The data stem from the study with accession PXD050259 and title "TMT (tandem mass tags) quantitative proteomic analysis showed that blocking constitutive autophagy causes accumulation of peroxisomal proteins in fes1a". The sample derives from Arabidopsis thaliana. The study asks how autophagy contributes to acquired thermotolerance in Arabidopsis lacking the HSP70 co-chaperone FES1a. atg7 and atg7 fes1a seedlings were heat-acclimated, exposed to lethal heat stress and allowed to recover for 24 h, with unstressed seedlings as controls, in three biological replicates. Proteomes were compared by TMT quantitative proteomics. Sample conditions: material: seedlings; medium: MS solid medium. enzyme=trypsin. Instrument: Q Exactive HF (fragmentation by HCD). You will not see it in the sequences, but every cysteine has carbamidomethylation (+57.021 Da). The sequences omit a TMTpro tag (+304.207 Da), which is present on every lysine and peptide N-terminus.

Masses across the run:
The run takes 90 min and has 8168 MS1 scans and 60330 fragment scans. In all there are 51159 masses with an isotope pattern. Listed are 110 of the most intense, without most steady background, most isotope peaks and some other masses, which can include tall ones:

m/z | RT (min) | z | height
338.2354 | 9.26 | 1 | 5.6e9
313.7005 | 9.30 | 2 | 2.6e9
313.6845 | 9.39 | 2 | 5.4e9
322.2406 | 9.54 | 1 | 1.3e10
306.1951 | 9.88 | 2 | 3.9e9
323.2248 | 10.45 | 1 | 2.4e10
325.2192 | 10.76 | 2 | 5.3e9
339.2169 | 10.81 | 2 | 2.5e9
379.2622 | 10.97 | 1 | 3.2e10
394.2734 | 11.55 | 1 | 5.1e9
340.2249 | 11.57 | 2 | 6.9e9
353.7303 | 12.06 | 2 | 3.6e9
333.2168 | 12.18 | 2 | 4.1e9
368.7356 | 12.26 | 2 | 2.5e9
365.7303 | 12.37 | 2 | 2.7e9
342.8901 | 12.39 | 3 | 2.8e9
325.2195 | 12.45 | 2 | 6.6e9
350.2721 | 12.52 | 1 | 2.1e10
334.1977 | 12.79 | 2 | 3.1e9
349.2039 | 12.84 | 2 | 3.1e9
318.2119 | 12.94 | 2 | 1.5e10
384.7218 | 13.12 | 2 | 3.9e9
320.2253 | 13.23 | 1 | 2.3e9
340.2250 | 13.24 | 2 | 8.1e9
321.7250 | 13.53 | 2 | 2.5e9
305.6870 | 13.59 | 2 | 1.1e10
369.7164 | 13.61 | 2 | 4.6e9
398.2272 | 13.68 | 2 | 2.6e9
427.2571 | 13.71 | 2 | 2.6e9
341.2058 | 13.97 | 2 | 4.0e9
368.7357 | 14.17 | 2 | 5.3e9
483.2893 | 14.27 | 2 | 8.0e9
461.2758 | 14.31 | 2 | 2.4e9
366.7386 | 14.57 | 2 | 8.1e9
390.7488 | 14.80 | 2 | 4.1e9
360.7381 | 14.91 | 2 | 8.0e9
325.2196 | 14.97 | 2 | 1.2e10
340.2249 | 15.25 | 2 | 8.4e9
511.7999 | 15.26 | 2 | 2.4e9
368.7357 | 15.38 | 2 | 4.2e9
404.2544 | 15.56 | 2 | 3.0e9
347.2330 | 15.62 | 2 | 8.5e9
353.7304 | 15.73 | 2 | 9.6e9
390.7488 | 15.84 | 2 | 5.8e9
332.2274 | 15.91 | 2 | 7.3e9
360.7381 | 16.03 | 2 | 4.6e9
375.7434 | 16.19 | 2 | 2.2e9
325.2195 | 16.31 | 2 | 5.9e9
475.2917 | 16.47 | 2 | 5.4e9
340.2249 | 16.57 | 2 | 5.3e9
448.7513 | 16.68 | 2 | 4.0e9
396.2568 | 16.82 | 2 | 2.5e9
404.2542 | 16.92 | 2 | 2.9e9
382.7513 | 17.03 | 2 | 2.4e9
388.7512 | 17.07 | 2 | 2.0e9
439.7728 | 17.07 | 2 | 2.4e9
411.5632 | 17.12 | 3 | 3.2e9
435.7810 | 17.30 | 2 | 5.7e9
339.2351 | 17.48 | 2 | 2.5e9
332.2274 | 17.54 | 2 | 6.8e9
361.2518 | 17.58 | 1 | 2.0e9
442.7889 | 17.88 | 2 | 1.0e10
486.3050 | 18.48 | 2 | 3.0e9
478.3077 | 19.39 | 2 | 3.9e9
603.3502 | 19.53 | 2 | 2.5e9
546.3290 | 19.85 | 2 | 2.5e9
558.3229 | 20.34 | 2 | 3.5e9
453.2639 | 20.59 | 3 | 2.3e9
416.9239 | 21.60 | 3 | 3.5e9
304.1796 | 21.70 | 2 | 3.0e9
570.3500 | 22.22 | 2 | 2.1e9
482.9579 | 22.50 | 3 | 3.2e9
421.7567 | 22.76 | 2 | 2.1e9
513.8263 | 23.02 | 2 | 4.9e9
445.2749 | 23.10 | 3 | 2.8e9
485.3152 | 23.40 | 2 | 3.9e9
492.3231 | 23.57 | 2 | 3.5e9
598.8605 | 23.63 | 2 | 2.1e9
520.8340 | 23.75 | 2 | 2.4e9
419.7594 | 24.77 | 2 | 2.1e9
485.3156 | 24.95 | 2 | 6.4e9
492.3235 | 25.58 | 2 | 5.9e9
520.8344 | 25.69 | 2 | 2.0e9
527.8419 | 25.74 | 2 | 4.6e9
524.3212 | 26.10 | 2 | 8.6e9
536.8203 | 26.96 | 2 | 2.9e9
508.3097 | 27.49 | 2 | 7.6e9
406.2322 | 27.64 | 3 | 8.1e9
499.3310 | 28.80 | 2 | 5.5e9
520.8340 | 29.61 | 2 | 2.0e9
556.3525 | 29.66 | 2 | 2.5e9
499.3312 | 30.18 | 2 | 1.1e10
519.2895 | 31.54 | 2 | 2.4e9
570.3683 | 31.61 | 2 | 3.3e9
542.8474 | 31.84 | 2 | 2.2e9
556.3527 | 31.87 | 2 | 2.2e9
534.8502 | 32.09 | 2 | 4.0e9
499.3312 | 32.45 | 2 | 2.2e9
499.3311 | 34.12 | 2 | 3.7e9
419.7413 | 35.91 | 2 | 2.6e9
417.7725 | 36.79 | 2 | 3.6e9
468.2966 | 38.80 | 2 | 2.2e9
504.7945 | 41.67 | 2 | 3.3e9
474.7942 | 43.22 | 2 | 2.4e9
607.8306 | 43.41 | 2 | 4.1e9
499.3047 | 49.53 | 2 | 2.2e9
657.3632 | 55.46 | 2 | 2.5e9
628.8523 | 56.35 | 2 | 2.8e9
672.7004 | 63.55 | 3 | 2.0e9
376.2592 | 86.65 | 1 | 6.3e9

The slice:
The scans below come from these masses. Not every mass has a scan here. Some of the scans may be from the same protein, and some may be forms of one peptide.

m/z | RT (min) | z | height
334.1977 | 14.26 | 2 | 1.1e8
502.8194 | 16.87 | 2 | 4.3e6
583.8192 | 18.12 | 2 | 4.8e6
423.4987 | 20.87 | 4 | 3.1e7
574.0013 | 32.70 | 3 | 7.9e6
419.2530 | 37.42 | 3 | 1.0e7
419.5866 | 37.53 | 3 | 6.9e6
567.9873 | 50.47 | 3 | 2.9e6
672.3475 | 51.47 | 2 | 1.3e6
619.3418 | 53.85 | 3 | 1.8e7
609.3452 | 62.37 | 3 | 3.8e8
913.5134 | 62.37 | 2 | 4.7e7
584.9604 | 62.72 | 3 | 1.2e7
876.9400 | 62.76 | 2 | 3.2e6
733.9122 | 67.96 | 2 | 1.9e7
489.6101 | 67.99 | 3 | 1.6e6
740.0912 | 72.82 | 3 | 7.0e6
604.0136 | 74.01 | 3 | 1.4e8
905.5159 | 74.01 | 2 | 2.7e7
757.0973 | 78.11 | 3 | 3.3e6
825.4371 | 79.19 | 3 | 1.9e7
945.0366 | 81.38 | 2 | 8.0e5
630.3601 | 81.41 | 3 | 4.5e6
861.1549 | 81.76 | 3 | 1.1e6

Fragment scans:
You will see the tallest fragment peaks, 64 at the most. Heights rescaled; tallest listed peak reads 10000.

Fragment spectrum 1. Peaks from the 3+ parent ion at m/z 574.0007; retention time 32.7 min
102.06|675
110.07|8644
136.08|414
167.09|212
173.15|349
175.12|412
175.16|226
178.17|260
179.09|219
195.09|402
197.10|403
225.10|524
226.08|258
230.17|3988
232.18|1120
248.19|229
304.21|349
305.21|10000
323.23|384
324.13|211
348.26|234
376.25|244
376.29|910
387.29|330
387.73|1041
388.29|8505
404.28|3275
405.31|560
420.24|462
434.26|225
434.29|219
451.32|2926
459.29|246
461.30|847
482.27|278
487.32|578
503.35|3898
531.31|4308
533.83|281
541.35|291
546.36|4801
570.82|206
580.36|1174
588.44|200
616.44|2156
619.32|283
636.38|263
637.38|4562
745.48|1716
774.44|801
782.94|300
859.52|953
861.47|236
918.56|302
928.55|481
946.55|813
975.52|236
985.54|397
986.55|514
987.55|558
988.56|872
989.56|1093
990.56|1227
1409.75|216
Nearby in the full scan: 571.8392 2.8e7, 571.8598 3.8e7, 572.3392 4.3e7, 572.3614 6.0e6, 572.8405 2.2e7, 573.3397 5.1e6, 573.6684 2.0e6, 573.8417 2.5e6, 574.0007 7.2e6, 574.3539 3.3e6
Candidate peptides:
1) VVIENSHGEK | very high, 99%
Protein: Alpha/beta-Hydrolases superfamily protein (At5g11910, A0A1P8BG34)
Identified fragments:
ion	m/z
tag ion	305.21
imm(H)	110.07
y3	637.38
b2	503.35
b1	404.28
y1	451.32
b3	616.44
b4	745.48
y2	580.36
y4²⁺	387.73
b5	859.52
a1	376.29
b6	946.55
y4	774.44
imm(E)	102.06
SH internal	225.10
b6-H2O	928.55
SH-CO internal	197.10
HG internal	195.09
a6	918.56
y6	975.52
y5	861.47
y1-NH3	434.29
HG-CO internal	167.09
HGE internal	324.13
b8²⁺	570.82
a3	588.44

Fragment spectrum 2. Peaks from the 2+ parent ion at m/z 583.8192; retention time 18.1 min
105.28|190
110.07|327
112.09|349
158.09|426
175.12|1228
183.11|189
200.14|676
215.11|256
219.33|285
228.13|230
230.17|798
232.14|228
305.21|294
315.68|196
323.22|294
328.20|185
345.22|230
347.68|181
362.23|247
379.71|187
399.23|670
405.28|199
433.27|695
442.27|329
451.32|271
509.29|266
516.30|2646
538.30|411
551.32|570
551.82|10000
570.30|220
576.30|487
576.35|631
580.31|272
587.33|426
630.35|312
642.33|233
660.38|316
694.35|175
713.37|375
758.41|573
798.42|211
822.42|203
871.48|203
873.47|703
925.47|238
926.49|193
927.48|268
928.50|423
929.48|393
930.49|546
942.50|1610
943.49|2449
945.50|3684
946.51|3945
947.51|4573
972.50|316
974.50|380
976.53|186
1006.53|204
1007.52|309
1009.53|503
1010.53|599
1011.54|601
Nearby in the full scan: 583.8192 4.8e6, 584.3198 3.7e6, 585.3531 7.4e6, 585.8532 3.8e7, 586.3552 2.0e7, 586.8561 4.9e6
Candidate peptides:
1) GAM[Oxidation]NQLGR | high, 90%
Protein: Tropinone reductase homolog At2g29360 (SDR, Q9ZW19) (or a close relative)
Identified fragments:
ion	m/z
precursor-CH4SO²⁺	551.82
y1	175.12
b2	433.27
b5-CH4SO	758.41
y1-NH3	158.09
y5	587.33
b7-H2O	974.50
imm(R-NH3)	112.09
b4-CH4SO	630.35
tag ion	305.21
b3	580.31
y2-NH3	215.11
b1	362.23
y3	345.22
y2	232.14
y5-NH3	570.30
b5	822.42
a2	405.28
y3-NH3	328.20
b4	694.35

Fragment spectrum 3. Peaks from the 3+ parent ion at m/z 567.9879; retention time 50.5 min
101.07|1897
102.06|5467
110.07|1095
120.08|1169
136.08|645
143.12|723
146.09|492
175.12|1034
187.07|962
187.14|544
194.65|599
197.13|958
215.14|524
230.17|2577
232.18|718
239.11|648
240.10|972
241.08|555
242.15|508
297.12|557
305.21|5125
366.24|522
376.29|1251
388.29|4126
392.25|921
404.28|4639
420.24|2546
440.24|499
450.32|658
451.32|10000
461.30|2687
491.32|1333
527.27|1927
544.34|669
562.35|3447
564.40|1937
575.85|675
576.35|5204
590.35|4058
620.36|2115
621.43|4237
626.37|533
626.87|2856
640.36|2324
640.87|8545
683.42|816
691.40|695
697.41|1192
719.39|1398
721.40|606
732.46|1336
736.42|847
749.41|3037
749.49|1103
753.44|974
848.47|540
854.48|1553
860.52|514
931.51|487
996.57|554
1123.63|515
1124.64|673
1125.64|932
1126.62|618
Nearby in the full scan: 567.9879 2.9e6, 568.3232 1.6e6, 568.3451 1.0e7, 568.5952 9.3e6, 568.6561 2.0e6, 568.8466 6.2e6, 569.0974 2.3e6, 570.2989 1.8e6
Candidate peptides:
1) SVEEVTLLSHQR | very high, 99%
Protein: Transmembrane/coiled-coil protein (DUF726) (At4g36210, B3H797)
Identified fragments:
ion	m/z
imm(E)	102.06
tag ion	305.21
b4	749.41
y5	640.36
b3	620.36
y4	527.27
imm(Q)	101.07
y7	854.48
b2	491.32
imm(H)	110.07
y1	175.12
y6	753.44
b1	392.25
y6-NH3	736.42
a4	721.40
b5	848.47
y3	440.24
b6-H2O	931.51
Likely co-fragmented peptide: VGEEKEIQQGLK (4+, m/z 568.34): y1 451.32, b2 461.30, y2 564.40, b3 590.35, y3 621.43, b4 719.39, y4 749.49

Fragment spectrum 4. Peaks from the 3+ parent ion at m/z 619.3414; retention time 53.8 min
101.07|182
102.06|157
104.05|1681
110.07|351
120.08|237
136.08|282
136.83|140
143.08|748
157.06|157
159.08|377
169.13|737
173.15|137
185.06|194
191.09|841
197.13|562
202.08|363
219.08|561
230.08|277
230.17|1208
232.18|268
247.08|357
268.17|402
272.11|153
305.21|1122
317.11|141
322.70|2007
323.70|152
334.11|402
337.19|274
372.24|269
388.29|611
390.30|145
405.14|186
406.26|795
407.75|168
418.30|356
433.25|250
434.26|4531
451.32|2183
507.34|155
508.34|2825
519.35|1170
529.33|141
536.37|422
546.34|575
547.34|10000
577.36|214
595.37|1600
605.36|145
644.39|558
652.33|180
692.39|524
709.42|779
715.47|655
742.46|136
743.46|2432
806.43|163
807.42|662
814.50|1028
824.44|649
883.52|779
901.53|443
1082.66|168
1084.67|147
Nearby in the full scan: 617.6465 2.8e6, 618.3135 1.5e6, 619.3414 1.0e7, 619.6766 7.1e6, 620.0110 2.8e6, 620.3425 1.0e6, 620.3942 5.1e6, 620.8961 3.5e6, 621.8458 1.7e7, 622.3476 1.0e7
Candidate peptides:
1) EIPVASMDNSGK | very high, 99%
Protein: Coatomer subunit beta'-1 (At1g79990, Q9CAA0)
Identified fragments:
ion	m/z
b2	547.34
b1	434.26
y2	508.34
b4	743.46
y1	451.32
imm(M)	104.05
y3	595.37
a2	519.35
tag ion	305.21
b5	814.50
SM-CO internal	191.09
a1	406.26
y4	709.42
b6-H2O	883.52
PV-CO internal	169.13
y5-NH3	807.42
a4	715.47
y5	824.44
PV internal	197.13
SM internal	219.08
b3	644.39
y4-NH3	692.39
b6	901.53
SMD internal	334.11
PVA internal	268.17
AS internal	159.08
NS internal	202.08
MD internal	247.08
DN internal	230.08
y3-H2O	577.36
ASMD internal	405.14
y5-H2O	806.43
imm(E)	102.06
b2-H2O	529.33
DNS internal	317.11

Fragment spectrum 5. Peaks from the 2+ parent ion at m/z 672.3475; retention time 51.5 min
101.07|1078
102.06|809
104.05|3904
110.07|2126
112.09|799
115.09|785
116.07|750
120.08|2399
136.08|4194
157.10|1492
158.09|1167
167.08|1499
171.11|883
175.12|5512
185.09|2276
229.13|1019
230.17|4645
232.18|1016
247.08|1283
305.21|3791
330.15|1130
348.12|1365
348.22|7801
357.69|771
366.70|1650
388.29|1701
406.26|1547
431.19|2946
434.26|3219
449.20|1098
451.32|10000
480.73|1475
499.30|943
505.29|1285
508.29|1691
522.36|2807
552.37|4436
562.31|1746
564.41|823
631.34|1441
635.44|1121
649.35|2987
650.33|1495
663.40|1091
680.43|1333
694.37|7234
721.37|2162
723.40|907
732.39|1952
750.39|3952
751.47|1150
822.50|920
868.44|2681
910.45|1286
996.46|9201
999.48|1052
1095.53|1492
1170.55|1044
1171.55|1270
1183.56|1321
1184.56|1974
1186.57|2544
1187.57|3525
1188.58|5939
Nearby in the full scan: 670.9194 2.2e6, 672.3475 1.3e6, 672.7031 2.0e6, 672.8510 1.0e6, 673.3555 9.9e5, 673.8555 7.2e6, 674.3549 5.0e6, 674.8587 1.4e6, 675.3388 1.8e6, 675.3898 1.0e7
Candidate peptides:
1) ETDAFMVAR | high, 90%
Protein: Pyruvate kinase (MAH20.13, Q9FNN1)
Identified fragments:
ion	m/z
y6	694.37
y1	175.12
imm(M)	104.05
tag ion	305.21
b1	434.26
b5	868.44
imm(F)	120.08
b4	721.37
a1	406.26
b3	650.33
y8	910.45
y1-NH3	158.09
b6	999.48
y2-NH3	229.13
imm(E)	102.06
imm(R-NH3)	112.09
Likely co-fragmented peptide: EAGSTMDVVAAQTK (3+, m/z 672.70): y1 451.32, b2 505.29, y2 552.37, b3 562.31, b4 649.35, y3 680.43, b5 750.39, y4 751.47, y5 822.50, b7 996.46, b8 1095.53

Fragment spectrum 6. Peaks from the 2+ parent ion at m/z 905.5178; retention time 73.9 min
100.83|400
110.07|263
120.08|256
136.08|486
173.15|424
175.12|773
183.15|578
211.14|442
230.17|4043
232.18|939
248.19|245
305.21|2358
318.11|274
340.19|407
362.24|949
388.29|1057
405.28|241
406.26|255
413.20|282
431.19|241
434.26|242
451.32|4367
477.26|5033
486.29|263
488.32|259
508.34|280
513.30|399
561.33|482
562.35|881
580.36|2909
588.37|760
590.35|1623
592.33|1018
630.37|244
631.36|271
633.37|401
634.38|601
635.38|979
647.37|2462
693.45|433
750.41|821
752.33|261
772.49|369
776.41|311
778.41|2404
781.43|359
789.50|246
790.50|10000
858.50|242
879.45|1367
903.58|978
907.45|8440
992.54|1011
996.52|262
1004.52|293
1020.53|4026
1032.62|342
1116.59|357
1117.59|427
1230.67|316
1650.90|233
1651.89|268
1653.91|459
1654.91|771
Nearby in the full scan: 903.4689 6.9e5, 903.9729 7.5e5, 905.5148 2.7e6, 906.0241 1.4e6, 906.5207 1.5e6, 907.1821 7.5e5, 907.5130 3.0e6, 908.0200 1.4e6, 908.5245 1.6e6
Candidate peptides:
1) GDLGMEIPIEK | very high, 99%
Protein: Pyruvate kinase (MAH20.13, Q9FNN1)
Identified fragments:
ion	m/z
y4	790.50
b6	907.45
b2	477.26
y1	451.32
b7	1020.53
y2	580.36
b4	647.37
b5	778.41
tag ion	305.21
b3	590.35
a6	879.45
a7	992.54
y5	903.58
b1	362.24
a3	562.35
a5	750.41
IP-CO internal	183.15
IP internal	211.14
y3	693.45
b8	1117.59
EIP internal	340.19
y4-H2O	772.49
y6	1032.62
b9	1230.67
GME internal	318.11
LGME internal	431.19

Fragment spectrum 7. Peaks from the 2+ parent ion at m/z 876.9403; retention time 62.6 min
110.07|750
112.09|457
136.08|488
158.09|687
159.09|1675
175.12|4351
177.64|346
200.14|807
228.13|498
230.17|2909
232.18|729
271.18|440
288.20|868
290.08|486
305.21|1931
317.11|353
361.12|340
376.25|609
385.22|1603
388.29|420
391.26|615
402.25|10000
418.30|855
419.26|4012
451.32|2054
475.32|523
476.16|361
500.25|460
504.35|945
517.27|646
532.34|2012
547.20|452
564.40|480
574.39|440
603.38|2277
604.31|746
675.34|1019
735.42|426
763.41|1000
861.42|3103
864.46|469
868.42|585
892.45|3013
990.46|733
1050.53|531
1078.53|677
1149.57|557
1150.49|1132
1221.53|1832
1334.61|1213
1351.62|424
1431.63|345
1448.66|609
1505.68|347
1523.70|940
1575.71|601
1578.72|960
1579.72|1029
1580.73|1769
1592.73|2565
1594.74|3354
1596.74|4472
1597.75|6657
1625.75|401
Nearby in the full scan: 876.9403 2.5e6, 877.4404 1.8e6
Candidate peptides:
1) NLACEWASDNIR | very high, 99%
Protein: Tropinone reductase homolog At2g29360 (SDR, Q9ZW19) (or a close relative)
Identified fragments:
ion	m/z
y3	402.25
y1	175.12
b1	419.26
y7	861.42
b5	892.45
b3	603.38
b2	532.34
tag ion	305.21
y10	1221.53
imm(W)	159.09
y3-NH3	385.22
y11	1334.61
y9	1150.49
y6	675.34
b4	763.41
a2	504.35
y2	288.20
NI-CO internal	200.14
y5	604.31
y8	990.46
y1-NH3	158.09
b6	1078.53
y4	517.27
a1	391.26
b10-NH3	1448.66
precursor-NH3²⁺	868.42
b7	1149.57
a6	1050.53
NI internal	228.13
CE internal	290.08
a5	864.46
y4-NH3	500.25
imm(R-NH3)	112.09
ACEW internal	547.20
y2-NH3	271.18
a4	735.42
b9	1351.62
CEW internal	476.16
SDN internal	317.11
ACE internal	361.12

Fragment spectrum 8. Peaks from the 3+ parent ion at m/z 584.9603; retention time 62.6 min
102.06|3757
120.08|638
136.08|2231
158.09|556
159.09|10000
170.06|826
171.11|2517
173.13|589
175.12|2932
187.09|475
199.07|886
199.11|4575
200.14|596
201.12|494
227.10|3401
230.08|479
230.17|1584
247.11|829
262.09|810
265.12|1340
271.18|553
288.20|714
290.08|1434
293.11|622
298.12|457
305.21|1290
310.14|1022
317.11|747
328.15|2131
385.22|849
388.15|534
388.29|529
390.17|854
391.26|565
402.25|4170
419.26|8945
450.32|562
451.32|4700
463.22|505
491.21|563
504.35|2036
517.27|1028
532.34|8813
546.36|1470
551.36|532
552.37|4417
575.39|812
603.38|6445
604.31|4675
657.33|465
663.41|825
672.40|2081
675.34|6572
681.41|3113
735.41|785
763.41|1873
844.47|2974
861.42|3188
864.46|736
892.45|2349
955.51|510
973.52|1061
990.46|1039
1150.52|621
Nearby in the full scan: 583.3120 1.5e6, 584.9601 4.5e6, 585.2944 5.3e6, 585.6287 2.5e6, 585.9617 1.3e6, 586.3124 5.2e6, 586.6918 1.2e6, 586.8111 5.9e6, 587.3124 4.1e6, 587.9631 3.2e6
The same neutral mass as scan 7, at another charge and at about the same time. Shared peaks include that scan's y1, y2, y3, y4, y5, y6, y7 and y8.
Candidate peptides:
1) NLACEWASDNIR | very high, 99%
Protein: Tropinone reductase homolog At2g29360 (SDR, Q9ZW19) (or a close relative)
Identified fragments:
ion	m/z
imm(W)	159.09
b1	419.26
b2	532.34
y6	675.34
b3	603.38
y5	604.31
y3	402.25
imm(E)	102.06
y7	861.42
y1	175.12
b5	892.45
a2	504.35
b4	763.41
CE internal	290.08
tag ion	305.21
y8	990.46
y4	517.27
y3-NH3	385.22
a3	575.39
CE-CO internal	262.09
a4	735.41
SDN internal	317.11
a5	864.46
y2	288.20
a1	391.26
y1-NH3	158.09
y2-NH3	271.18
ASDN internal	388.15
DN internal	230.08
y6-H2O	657.33

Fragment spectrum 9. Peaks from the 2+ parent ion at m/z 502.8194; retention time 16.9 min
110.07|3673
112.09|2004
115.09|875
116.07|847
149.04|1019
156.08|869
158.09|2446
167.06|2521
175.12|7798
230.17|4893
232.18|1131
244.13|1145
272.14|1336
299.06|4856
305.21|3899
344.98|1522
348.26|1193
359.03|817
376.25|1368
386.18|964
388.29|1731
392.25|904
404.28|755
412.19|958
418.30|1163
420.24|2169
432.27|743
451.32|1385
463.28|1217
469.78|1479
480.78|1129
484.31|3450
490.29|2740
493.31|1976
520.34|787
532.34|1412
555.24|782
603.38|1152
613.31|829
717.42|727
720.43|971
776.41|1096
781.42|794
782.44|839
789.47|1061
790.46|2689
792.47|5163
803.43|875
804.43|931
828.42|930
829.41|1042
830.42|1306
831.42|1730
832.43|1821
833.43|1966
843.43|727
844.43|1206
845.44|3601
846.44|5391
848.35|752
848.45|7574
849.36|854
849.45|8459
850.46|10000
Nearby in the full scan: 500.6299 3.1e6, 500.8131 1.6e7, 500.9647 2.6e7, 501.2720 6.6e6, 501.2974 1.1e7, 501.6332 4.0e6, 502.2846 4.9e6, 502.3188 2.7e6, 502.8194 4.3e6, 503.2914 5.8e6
Candidate peptides: none found

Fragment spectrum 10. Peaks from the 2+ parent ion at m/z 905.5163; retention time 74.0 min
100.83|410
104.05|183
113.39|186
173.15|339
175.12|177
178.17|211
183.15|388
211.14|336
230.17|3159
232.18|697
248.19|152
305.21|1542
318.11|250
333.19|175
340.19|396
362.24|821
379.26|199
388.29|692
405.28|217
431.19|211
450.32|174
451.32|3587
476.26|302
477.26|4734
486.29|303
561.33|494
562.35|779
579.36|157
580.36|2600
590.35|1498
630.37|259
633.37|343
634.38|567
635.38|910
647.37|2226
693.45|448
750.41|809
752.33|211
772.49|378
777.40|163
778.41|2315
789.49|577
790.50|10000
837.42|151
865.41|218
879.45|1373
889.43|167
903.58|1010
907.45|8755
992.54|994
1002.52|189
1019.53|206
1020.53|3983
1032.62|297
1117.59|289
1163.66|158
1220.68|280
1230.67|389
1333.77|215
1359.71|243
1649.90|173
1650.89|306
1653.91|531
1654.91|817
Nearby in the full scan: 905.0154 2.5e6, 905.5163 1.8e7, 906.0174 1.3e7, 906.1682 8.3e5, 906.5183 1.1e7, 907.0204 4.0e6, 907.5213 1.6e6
Same precursor as scan 6 and at about the same time. Recurring here: that scan's b8, b9, y1, y2, y3, y4, y5 and y6.
Candidate peptides:
1) GDLGMEIPIEK | very high, 99%
Protein: Pyruvate kinase (MAH20.13, Q9FNN1)
Identified fragments:
ion	m/z
y4	790.50
b6	907.45
b2	477.26
b7	1020.53
y1	451.32
y2	580.36
b5	778.41
b4	647.37
tag ion	305.21
b3	590.35
a6	879.45
y5	903.58
a7	992.54
b1	362.24
a5	750.41
a3	562.35
y3	693.45
EIP internal	340.19
b9	1230.67
IP-CO internal	183.15
y4-H2O	772.49
IP internal	211.14
y6	1032.62
b8	1117.59
y8	1220.68
GME internal	318.11
b10	1359.71
y9	1333.77
LGME internal	431.19
b7-H2O	1002.52
imm(M)	104.05
b6-H2O	889.43
y7	1163.66

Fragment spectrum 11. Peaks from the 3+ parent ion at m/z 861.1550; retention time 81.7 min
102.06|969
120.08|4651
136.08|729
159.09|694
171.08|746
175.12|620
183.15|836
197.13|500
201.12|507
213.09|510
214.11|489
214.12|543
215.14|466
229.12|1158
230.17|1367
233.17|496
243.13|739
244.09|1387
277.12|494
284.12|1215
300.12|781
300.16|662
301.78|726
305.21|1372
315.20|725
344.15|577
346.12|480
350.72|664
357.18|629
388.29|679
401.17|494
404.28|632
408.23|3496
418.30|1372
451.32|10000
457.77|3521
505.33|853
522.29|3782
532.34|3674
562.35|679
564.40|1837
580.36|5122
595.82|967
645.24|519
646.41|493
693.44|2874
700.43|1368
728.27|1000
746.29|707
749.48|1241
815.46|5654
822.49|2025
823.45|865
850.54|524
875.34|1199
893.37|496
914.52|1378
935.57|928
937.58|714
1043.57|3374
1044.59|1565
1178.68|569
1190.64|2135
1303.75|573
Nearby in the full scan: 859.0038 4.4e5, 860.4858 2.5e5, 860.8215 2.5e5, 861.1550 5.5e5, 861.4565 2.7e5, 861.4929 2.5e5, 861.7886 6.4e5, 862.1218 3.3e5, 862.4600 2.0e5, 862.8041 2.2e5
Candidate peptides:
1) INPADVEFIVNELEIEK at M+1 | very high, 99%
Protein: Nascent polypeptide-associated complex subunit alpha-like UBA domain-containing protein (At3g06610, A0A384KCV4)
Identified fragments:
ion	m/z
y1	451.32
b5	815.46
y2	580.36
imm(F)	120.08
b2	532.34
b7	1043.57
y3	693.44
b8	1190.64
y4	822.49
NE internal	244.09
b6	914.52
tag ion	305.21
b1	418.30
b4	700.43
PAD internal	284.12
VE internal	229.12
imm(E)	102.06
y5	935.57
EL internal	243.13
y2-H2O	562.35
NEL internal	357.18
DVE internal	344.15
VN internal	214.12
VE-CO internal	201.12
EF internal	277.12
EL-CO internal	215.14

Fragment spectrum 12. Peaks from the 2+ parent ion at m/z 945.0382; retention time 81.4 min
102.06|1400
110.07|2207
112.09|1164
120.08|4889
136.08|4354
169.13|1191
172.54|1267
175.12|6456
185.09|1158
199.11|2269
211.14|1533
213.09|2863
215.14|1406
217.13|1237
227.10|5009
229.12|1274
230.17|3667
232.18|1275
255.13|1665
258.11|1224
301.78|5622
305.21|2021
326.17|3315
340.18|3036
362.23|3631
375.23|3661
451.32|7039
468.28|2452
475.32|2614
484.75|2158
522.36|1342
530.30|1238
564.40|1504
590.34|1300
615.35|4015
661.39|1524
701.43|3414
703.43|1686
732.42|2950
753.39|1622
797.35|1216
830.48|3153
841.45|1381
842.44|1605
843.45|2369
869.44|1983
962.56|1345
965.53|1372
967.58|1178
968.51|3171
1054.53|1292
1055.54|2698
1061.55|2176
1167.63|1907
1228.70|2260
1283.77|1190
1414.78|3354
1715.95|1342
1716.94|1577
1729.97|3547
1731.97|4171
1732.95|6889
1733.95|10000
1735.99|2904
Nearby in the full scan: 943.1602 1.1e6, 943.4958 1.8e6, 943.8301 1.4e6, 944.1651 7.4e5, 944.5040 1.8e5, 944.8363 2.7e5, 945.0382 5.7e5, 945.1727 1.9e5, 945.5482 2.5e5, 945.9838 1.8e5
Candidate peptides:
1) GIGEAVVEELATLGAR | high, 90%
Protein: Tropinone reductase homolog At2g29360 (SDR, Q9ZW19)
Identified fragments:
ion	m/z
y1	175.12
b1	362.23
y7	701.43
y14	1414.78
y8	830.48
b5	732.42
b2	475.32
y12	1228.70
tag ion	305.21
b4	661.39
imm(E)	102.06
imm(R-NH3)	112.09

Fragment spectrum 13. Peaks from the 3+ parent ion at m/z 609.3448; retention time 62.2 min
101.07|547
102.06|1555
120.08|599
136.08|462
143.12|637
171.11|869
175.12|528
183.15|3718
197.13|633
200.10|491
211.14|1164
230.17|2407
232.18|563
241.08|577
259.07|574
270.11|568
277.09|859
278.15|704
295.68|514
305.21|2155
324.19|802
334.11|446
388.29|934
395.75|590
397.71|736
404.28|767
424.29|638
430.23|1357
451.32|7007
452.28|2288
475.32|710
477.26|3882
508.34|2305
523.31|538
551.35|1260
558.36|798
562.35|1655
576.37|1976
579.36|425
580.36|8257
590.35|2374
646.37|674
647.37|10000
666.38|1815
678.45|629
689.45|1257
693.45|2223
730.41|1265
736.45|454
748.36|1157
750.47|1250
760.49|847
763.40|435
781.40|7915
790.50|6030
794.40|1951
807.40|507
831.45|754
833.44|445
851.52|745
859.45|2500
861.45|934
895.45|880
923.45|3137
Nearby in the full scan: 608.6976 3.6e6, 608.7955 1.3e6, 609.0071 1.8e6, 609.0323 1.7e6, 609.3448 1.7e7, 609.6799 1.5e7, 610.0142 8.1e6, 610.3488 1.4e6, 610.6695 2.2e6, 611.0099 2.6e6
Against scan 6, the neutral mass is about 15.99 Da heavier. Shared peaks include scan 6's b2, b3, b4, y1, y2, y3 and y4. Shifted by that mass: scan 6's b5 to 794.40, b6 to 923.45.
Candidate peptides:
1) GDLGM[Oxidation]EIPIEK | very high, 99%
Protein: Pyruvate kinase (MAH20.13, Q9FNN1)
Identified fragments:
ion	m/z
b4	647.37
y2	580.36
y1	451.32
y4	790.50
b2	477.26
IP-CO internal	183.15
b6	923.45
b6-CH4SO	859.45
b3	590.35
y3	693.45
tag ion	305.21
b5	794.40
y9-H2O²⁺	666.38
a3	562.35
imm(E)	102.06
b5-CH4SO	730.41
IP internal	211.14
a6	895.45
LG internal	171.11
M[Oxidation]E internal	277.09
LG-CO internal	143.12
y4²⁺	395.75
M[Oxidation]E-H2O internal	259.07
GM[Oxidation]E internal	334.11

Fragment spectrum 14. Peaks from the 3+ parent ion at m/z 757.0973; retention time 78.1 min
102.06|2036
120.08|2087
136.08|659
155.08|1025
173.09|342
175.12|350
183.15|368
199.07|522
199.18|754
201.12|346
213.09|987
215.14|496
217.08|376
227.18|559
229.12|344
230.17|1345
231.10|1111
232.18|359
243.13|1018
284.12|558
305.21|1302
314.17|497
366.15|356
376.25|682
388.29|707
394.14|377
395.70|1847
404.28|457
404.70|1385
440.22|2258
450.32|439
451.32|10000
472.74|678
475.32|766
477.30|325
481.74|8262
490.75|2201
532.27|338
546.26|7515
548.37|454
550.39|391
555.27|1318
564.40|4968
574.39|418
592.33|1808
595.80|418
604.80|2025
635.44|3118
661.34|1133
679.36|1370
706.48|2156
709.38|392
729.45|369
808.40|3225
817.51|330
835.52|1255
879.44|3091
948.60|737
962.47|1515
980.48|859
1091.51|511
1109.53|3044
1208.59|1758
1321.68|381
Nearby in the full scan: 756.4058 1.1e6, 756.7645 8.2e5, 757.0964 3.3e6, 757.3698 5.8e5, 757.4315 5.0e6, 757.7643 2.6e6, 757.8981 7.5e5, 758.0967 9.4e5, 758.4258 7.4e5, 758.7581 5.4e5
Candidate peptides:
1) ATDSEATEVIIEAALK | very high, 99%
Protein: Pyruvate kinase (MAH20.13, Q9FNN1)
Identified fragments:
ion	m/z
y1	451.32
y2	564.40
b5	808.40
y3	635.44
b6	879.44
b8	1109.53
y4	706.48
imm(E)	102.06
b3	592.33
b9	1208.59
b7-H2O	962.47
b4	679.36
tag ion	305.21
y5	835.52
b4-H2O	661.34
TE internal	231.10
AT-H2O internal	155.08
IE internal	243.13
TE-H2O internal	213.09
b7	980.48
II-CO internal	199.18
y6	948.60
b1	376.25
II internal	227.18
TD-H2O internal	199.07
b8-H2O	1091.51
IEA internal	314.17
IE-CO internal	215.14
b10	1321.68
TD internal	217.08
EV-CO internal	201.12
EV internal	229.12
AT internal	173.09
y5-H2O	817.51
b2	477.30

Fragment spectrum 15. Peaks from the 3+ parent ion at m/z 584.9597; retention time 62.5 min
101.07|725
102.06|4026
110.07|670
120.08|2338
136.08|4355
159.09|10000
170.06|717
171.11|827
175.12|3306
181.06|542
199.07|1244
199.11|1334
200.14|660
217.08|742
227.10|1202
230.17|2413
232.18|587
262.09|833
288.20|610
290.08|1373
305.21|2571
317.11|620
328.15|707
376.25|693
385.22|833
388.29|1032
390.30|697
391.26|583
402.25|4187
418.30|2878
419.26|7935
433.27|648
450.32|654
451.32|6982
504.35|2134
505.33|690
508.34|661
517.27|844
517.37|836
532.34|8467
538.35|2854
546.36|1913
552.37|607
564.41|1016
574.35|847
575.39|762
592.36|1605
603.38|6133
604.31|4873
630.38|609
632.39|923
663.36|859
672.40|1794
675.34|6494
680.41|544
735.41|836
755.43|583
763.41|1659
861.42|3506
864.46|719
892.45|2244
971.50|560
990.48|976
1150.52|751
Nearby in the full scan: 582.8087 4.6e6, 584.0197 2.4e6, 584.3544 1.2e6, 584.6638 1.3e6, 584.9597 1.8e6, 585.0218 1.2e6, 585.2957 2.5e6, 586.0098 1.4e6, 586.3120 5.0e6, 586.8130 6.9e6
Same precursor as scan 8 and at about the same time. Shared peaks include scan 8's b5, y1, y2, y3, y4, y5, y6 and y7.
Candidate peptides:
1) NLACEWASDNIR | very high, 99%
Protein: Tropinone reductase homolog At2g29360 (SDR, Q9ZW19) (or a close relative)
Identified fragments:
ion	m/z
imm(W)	159.09
b2	532.34
b1	419.26
y6	675.34
b3	603.38
y5	604.31
y3	402.25
imm(E)	102.06
y7	861.42
y1	175.12
tag ion	305.21
b5	892.45
a2	504.35
b4	763.41
CE internal	290.08
y4	517.27
a4	735.41
CE-CO internal	262.09
y3-NH3	385.22
a3	575.39
a5	864.46
SDN internal	317.11
y2	288.20
a1	391.26

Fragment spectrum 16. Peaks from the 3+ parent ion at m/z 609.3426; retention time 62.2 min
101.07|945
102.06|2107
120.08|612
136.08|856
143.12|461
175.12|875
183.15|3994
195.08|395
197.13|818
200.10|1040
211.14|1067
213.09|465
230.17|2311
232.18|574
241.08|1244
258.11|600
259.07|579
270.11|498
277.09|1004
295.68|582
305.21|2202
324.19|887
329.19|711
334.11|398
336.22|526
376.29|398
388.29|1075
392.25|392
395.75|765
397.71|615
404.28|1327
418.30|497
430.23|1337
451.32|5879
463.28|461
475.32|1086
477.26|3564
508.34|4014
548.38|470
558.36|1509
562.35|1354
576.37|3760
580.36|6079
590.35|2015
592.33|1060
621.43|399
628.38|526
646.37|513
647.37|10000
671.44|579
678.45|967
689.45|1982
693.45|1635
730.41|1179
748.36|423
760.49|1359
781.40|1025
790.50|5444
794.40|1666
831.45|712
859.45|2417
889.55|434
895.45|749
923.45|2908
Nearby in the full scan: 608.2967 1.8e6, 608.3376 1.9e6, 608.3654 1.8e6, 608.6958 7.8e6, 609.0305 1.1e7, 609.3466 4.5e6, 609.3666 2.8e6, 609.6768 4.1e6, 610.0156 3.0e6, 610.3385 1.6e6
The same precursor as scan 13 and at about the same time. Recurring here: that scan's b4, b5, b6, y1, y2, y3, y4 and y4²⁺.
Candidate peptides:
1) GDLGM[Oxidation]EIPIEK | high, 90%
Protein: Pyruvate kinase (MAH20.13, Q9FNN1)
Identified fragments:
ion	m/z
b4	647.37
y2	580.36
y1	451.32
y4	790.50
IP-CO internal	183.15
b2	477.26
b6	923.45
b6-CH4SO	859.45
tag ion	305.21
imm(E)	102.06
b3	590.35
b5	794.40
y3	693.45
a3	562.35
b5-CH4SO	730.41
IP internal	211.14
M[Oxidation]E internal	277.09
y4²⁺	395.75
a6	895.45
M[Oxidation]E-H2O internal	259.07
GM[Oxidation]E internal	334.11

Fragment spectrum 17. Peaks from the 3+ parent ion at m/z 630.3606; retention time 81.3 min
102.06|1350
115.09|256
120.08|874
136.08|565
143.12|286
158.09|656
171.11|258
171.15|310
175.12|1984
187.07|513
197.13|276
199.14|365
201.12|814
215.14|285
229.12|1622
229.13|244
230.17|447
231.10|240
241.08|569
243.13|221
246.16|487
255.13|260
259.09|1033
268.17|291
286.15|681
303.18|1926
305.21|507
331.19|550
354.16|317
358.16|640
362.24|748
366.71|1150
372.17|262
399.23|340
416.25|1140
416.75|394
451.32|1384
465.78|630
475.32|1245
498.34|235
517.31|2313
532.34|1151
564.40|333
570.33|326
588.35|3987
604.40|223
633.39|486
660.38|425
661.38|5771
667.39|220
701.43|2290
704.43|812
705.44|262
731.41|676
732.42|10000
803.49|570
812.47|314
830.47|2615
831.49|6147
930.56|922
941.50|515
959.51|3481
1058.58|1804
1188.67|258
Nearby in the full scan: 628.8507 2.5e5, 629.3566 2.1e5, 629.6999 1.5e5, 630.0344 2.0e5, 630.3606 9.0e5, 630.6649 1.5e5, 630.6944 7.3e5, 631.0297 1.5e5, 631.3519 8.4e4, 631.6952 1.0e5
Same neutral mass as scan 12, at another charge and at about the same time. Recurring here: scan 12's b1, b2, b4, b5, y1, y7 and y8.
Candidate peptides:
1) GIGEAVVEELATLGAR | very high, 99%
Protein: Tropinone reductase homolog At2g29360 (SDR, Q9ZW19)
Identified fragments:
ion	m/z
b5	732.42
b6	831.49
b4	661.38
y6	588.35
y9	959.51
y8	830.47
y5	517.31
y7	701.43
y1	175.12
y3	303.18
y10	1058.58
VE internal	229.12
imm(E)	102.06
b2	475.32
b3	532.34
EE internal	259.09
b7	930.56
VE-CO internal	201.12
a5	704.43
b1	362.24
y3-NH3	286.15
y1-NH3	158.09
VEE internal	358.16
a6	803.49
EE-H2O internal	241.08
y9-H2O	941.50
GE internal	187.07
tag ion	305.21
y2	246.16
a4	633.39
VV internal	199.14
y4-NH3	399.23
y6-H2O	570.33
EEL-H2O internal	354.16
y8-H2O	812.47
VV-CO internal	171.15
IG-CO internal	143.12
TL internal	215.14
TL-H2O internal	197.13
EEL internal	372.17
IG internal	171.11
y2-NH3	229.13
EE-CO internal	231.10
EL internal	243.13

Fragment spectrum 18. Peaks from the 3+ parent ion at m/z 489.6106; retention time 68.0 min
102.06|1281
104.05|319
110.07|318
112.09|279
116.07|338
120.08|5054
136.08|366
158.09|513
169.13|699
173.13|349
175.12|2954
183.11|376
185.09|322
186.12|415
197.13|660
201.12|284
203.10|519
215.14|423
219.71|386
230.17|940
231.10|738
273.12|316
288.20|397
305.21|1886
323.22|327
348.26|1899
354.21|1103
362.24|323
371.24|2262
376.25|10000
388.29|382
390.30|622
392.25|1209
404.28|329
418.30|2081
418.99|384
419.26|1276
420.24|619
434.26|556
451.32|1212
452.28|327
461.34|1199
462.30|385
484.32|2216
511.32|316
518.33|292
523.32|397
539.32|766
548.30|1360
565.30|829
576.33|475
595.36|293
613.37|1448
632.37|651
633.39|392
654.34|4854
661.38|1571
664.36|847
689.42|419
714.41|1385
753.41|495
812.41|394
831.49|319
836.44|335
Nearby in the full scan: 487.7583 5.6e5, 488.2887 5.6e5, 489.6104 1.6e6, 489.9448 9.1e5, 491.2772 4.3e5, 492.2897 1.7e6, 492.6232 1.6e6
Candidate peptides:
1) SFDVTELPVR | very high, 99%
Protein: Coatomer subunit beta'-1 (At1g79990, Q9CAA0)
Identified fragments:
ion	m/z
imm(F)	120.08
b3	654.34
y1	175.12
y3	371.24
y4	484.32
tag ion	305.21
y5	613.37
y6	714.41
imm(E)	102.06
b1	392.25
y3-NH3	354.21
b2	539.32
y1-NH3	158.09
b4	753.41
y3²⁺	186.12
b5-H2O	836.44
a2	511.32
y5-H2O	595.36
imm(R-NH3)	112.09

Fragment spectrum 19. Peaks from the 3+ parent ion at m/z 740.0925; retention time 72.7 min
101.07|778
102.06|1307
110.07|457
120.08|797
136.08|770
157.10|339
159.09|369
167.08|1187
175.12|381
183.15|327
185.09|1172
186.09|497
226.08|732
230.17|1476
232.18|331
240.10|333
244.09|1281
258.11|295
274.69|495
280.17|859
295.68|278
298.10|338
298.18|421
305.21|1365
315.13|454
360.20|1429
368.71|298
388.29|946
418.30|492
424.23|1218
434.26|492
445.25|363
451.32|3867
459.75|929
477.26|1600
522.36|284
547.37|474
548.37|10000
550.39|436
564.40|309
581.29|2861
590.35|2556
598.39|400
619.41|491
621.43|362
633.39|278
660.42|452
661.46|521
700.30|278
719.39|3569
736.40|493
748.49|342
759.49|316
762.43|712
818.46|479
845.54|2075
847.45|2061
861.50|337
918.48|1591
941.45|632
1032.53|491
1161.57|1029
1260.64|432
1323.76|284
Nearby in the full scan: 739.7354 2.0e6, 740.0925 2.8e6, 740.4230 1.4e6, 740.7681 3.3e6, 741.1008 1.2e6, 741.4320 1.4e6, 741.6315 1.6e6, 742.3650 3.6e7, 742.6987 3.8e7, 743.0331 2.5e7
Candidate peptides:
1) GDLEQANEVLPSIPK | very high, 99%
Protein: Coatomer subunit beta'-1 (At1g79990, Q9CAA0)
Identified fragments:
ion	m/z
y2	548.37
y1	451.32
b4	719.39
b3	590.35
y5	845.54
b5	847.45
b2	477.26
b6	918.48
tag ion	305.21
imm(E)	102.06
NE internal	244.09
PS-H2O internal	167.08
PS internal	185.09
b8	1161.57
LPS-H2O internal	280.17
imm(Q)	101.07
NE-H2O internal	226.08
y3	661.46
AN internal	186.09
y2²⁺	274.69
b7	1032.53
ANE internal	315.13
b9	1260.64
LPS internal	298.18
y4	748.49
PS-CO internal	157.10
EQ-H2O internal	240.10
EQ internal	258.11

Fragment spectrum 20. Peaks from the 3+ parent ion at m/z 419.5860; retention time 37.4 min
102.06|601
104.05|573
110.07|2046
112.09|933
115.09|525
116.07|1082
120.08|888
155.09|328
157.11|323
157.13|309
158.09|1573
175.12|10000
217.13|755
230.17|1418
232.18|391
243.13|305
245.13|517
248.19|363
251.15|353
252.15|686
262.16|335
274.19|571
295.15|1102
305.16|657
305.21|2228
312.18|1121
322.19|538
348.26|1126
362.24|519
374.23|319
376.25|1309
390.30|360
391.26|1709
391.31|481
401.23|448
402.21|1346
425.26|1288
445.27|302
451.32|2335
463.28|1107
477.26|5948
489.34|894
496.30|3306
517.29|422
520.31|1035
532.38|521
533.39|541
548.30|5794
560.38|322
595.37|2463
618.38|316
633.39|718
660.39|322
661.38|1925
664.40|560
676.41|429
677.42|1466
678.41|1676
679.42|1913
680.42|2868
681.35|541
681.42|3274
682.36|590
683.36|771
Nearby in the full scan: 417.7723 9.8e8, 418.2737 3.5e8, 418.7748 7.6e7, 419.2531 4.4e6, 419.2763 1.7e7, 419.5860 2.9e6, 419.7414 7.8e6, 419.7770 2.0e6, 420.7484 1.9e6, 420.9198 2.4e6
Candidate peptides:
1) GDAIVALHR at M+1 | very high, 99%
Protein: Pyruvate kinase (MAH20.13, Q9FNN1)
Identified fragments:
ion	m/z
y1	175.12
b2	477.26
b3	548.30
y4	496.30
y5	595.37
tag ion	305.21
imm(H)	110.07
b4	661.38
y1-NH3	158.09
y3	425.26
y2	312.18
y2-NH3	295.15
a3	520.31
imm(R-NH3)	112.09
a4	633.39
ALH internal	322.19
b1	362.24
LH internal	251.15
y1-H2O	157.11

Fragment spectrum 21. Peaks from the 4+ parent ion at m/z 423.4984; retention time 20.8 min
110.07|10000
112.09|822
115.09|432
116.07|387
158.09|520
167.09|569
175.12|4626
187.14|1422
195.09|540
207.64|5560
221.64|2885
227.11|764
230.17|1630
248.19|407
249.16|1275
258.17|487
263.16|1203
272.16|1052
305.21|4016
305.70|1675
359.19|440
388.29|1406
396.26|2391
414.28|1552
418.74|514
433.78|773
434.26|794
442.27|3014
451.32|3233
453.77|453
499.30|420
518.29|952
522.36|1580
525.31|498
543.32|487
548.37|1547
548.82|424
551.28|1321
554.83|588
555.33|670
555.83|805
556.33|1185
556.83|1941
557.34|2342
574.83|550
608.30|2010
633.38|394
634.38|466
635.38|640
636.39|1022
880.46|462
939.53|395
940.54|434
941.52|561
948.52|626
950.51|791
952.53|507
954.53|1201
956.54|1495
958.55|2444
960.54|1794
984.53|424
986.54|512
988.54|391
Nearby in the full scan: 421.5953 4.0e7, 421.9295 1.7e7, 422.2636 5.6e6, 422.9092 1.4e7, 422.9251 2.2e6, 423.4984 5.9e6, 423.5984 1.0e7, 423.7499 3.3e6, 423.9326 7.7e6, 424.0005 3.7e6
Candidate peptides:
1) HTLEDSRPK | very high, 99%
Protein: SIT4 phosphatase-associated family protein (At1g30470, F4I6B2)
Identified fragments:
ion	m/z
imm(H)	110.07
tag ion	305.21
y1	451.32
b1	442.27
b1²⁺	221.64
y4²⁺	396.26
a1	414.28
y2	548.37
b2-H2O²⁺	263.16
b2²⁺	272.16
y6²⁺	518.29
imm(R-NH3)	112.09
y7²⁺	574.83
b2-H2O	525.31
b2	543.32
y5²⁺	453.77

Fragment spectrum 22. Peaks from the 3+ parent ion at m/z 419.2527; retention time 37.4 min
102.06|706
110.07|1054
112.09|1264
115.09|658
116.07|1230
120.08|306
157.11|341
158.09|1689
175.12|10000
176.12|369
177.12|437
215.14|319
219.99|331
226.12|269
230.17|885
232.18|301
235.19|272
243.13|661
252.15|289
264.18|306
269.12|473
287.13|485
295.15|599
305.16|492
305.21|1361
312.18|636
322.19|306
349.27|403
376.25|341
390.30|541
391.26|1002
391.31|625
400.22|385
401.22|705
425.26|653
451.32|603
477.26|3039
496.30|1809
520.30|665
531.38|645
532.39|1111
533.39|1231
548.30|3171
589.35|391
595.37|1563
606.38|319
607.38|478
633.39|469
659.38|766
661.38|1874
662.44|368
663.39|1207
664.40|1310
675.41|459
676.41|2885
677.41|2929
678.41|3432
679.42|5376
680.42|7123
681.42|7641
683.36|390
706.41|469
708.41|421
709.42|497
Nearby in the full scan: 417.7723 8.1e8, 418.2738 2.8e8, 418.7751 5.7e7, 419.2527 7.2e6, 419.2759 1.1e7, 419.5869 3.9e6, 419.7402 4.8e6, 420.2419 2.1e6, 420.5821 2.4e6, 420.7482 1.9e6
Candidate peptides:
1) GDAIVALHR | very high, 99%
Protein: Pyruvate kinase (MAH20.13, Q9FNN1)
Identified fragments:
ion	m/z
y1	175.12
b3	548.30
b2	477.26
b4	661.38
y4	496.30
y1-NH3	158.09
y5	595.37
tag ion	305.21
imm(R-NH3)	112.09
imm(H)	110.07
a3	520.30
y3	425.26
y2	312.18
y2-NH3	295.15
a4	633.39
y1-H2O	157.11
ALH internal	322.19

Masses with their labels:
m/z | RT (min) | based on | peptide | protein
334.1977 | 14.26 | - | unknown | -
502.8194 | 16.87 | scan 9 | unknown | -
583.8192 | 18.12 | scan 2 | GAM[Oxidation]NQLGR | SDR (or a close relative)
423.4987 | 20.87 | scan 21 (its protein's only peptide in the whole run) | HTLEDSRPK | SIT4 phosphatase-associated family protein (F4I6B2) (rests on one peptide)
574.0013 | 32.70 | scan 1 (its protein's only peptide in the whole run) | VVIENSHGEK | Alpha/beta-Hydrolases superfamily protein (A0A1P8BG34) (rests on one peptide)
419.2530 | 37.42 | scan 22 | GDAIVALHR | MAH20.13
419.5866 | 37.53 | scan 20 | GDAIVALHR at M+1 | MAH20.13
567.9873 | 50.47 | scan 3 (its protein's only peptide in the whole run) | SVEEVTLLSHQR | Transmembrane/coiled-coil protein (DUF726) (B3H797) (rests on one peptide)
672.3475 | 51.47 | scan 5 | ETDAFMVAR | MAH20.13
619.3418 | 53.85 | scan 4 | EIPVASMDNSGK | At1g79990
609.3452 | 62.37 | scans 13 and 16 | GDLGM[Oxidation]EIPIEK | MAH20.13
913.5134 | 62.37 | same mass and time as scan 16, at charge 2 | GDLGM[Oxidation]EIPIEK | MAH20.13
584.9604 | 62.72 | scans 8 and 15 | NLACEWASDNIR | SDR (or a close relative)
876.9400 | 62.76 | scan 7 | NLACEWASDNIR | SDR (or a close relative)
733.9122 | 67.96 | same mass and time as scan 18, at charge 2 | SFDVTELPVR | At1g79990
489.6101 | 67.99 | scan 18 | SFDVTELPVR | At1g79990
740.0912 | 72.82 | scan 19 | GDLEQANEVLPSIPK | At1g79990
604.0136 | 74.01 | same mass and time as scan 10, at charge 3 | GDLGMEIPIEK | MAH20.13
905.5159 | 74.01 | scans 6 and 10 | GDLGMEIPIEK | MAH20.13
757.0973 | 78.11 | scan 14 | ATDSEATEVIIEAALK | MAH20.13
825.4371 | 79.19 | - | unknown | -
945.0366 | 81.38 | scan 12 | GIGEAVVEELATLGAR | SDR
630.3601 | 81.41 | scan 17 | GIGEAVVEELATLGAR | SDR
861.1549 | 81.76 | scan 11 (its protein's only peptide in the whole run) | INPADVEFIVNELEIEK at M+1 | Nascent polypeptide-associated complex subunit alpha-like UBA domain-containing protein (A0A384KCV4) (rests on one peptide)

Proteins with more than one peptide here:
- Scans 2, 7, 8, 12, 15 and 17: 3 peptides of Tropinone reductase homolog At2g29360 (SDR, Q9ZW19). These scans cover residues 29-44 and 173-192 of its 271 residues. 2 of the peptides could also come from a close relative.
- Scans 4, 18 and 19: 3 peptides of Coatomer subunit beta'-1 (At1g79990, Q9CAA0). These scans cover residues 52-61, 302-313 and 601-615 of its 920 residues.
- Scans 5, 6, 10, 13, 14, 16, 20 and 22: 4 peptides of Pyruvate kinase (MAH20.13, Q9FNN1). These scans cover residues 256-275, 463-478 and 489-497 of its 510 residues.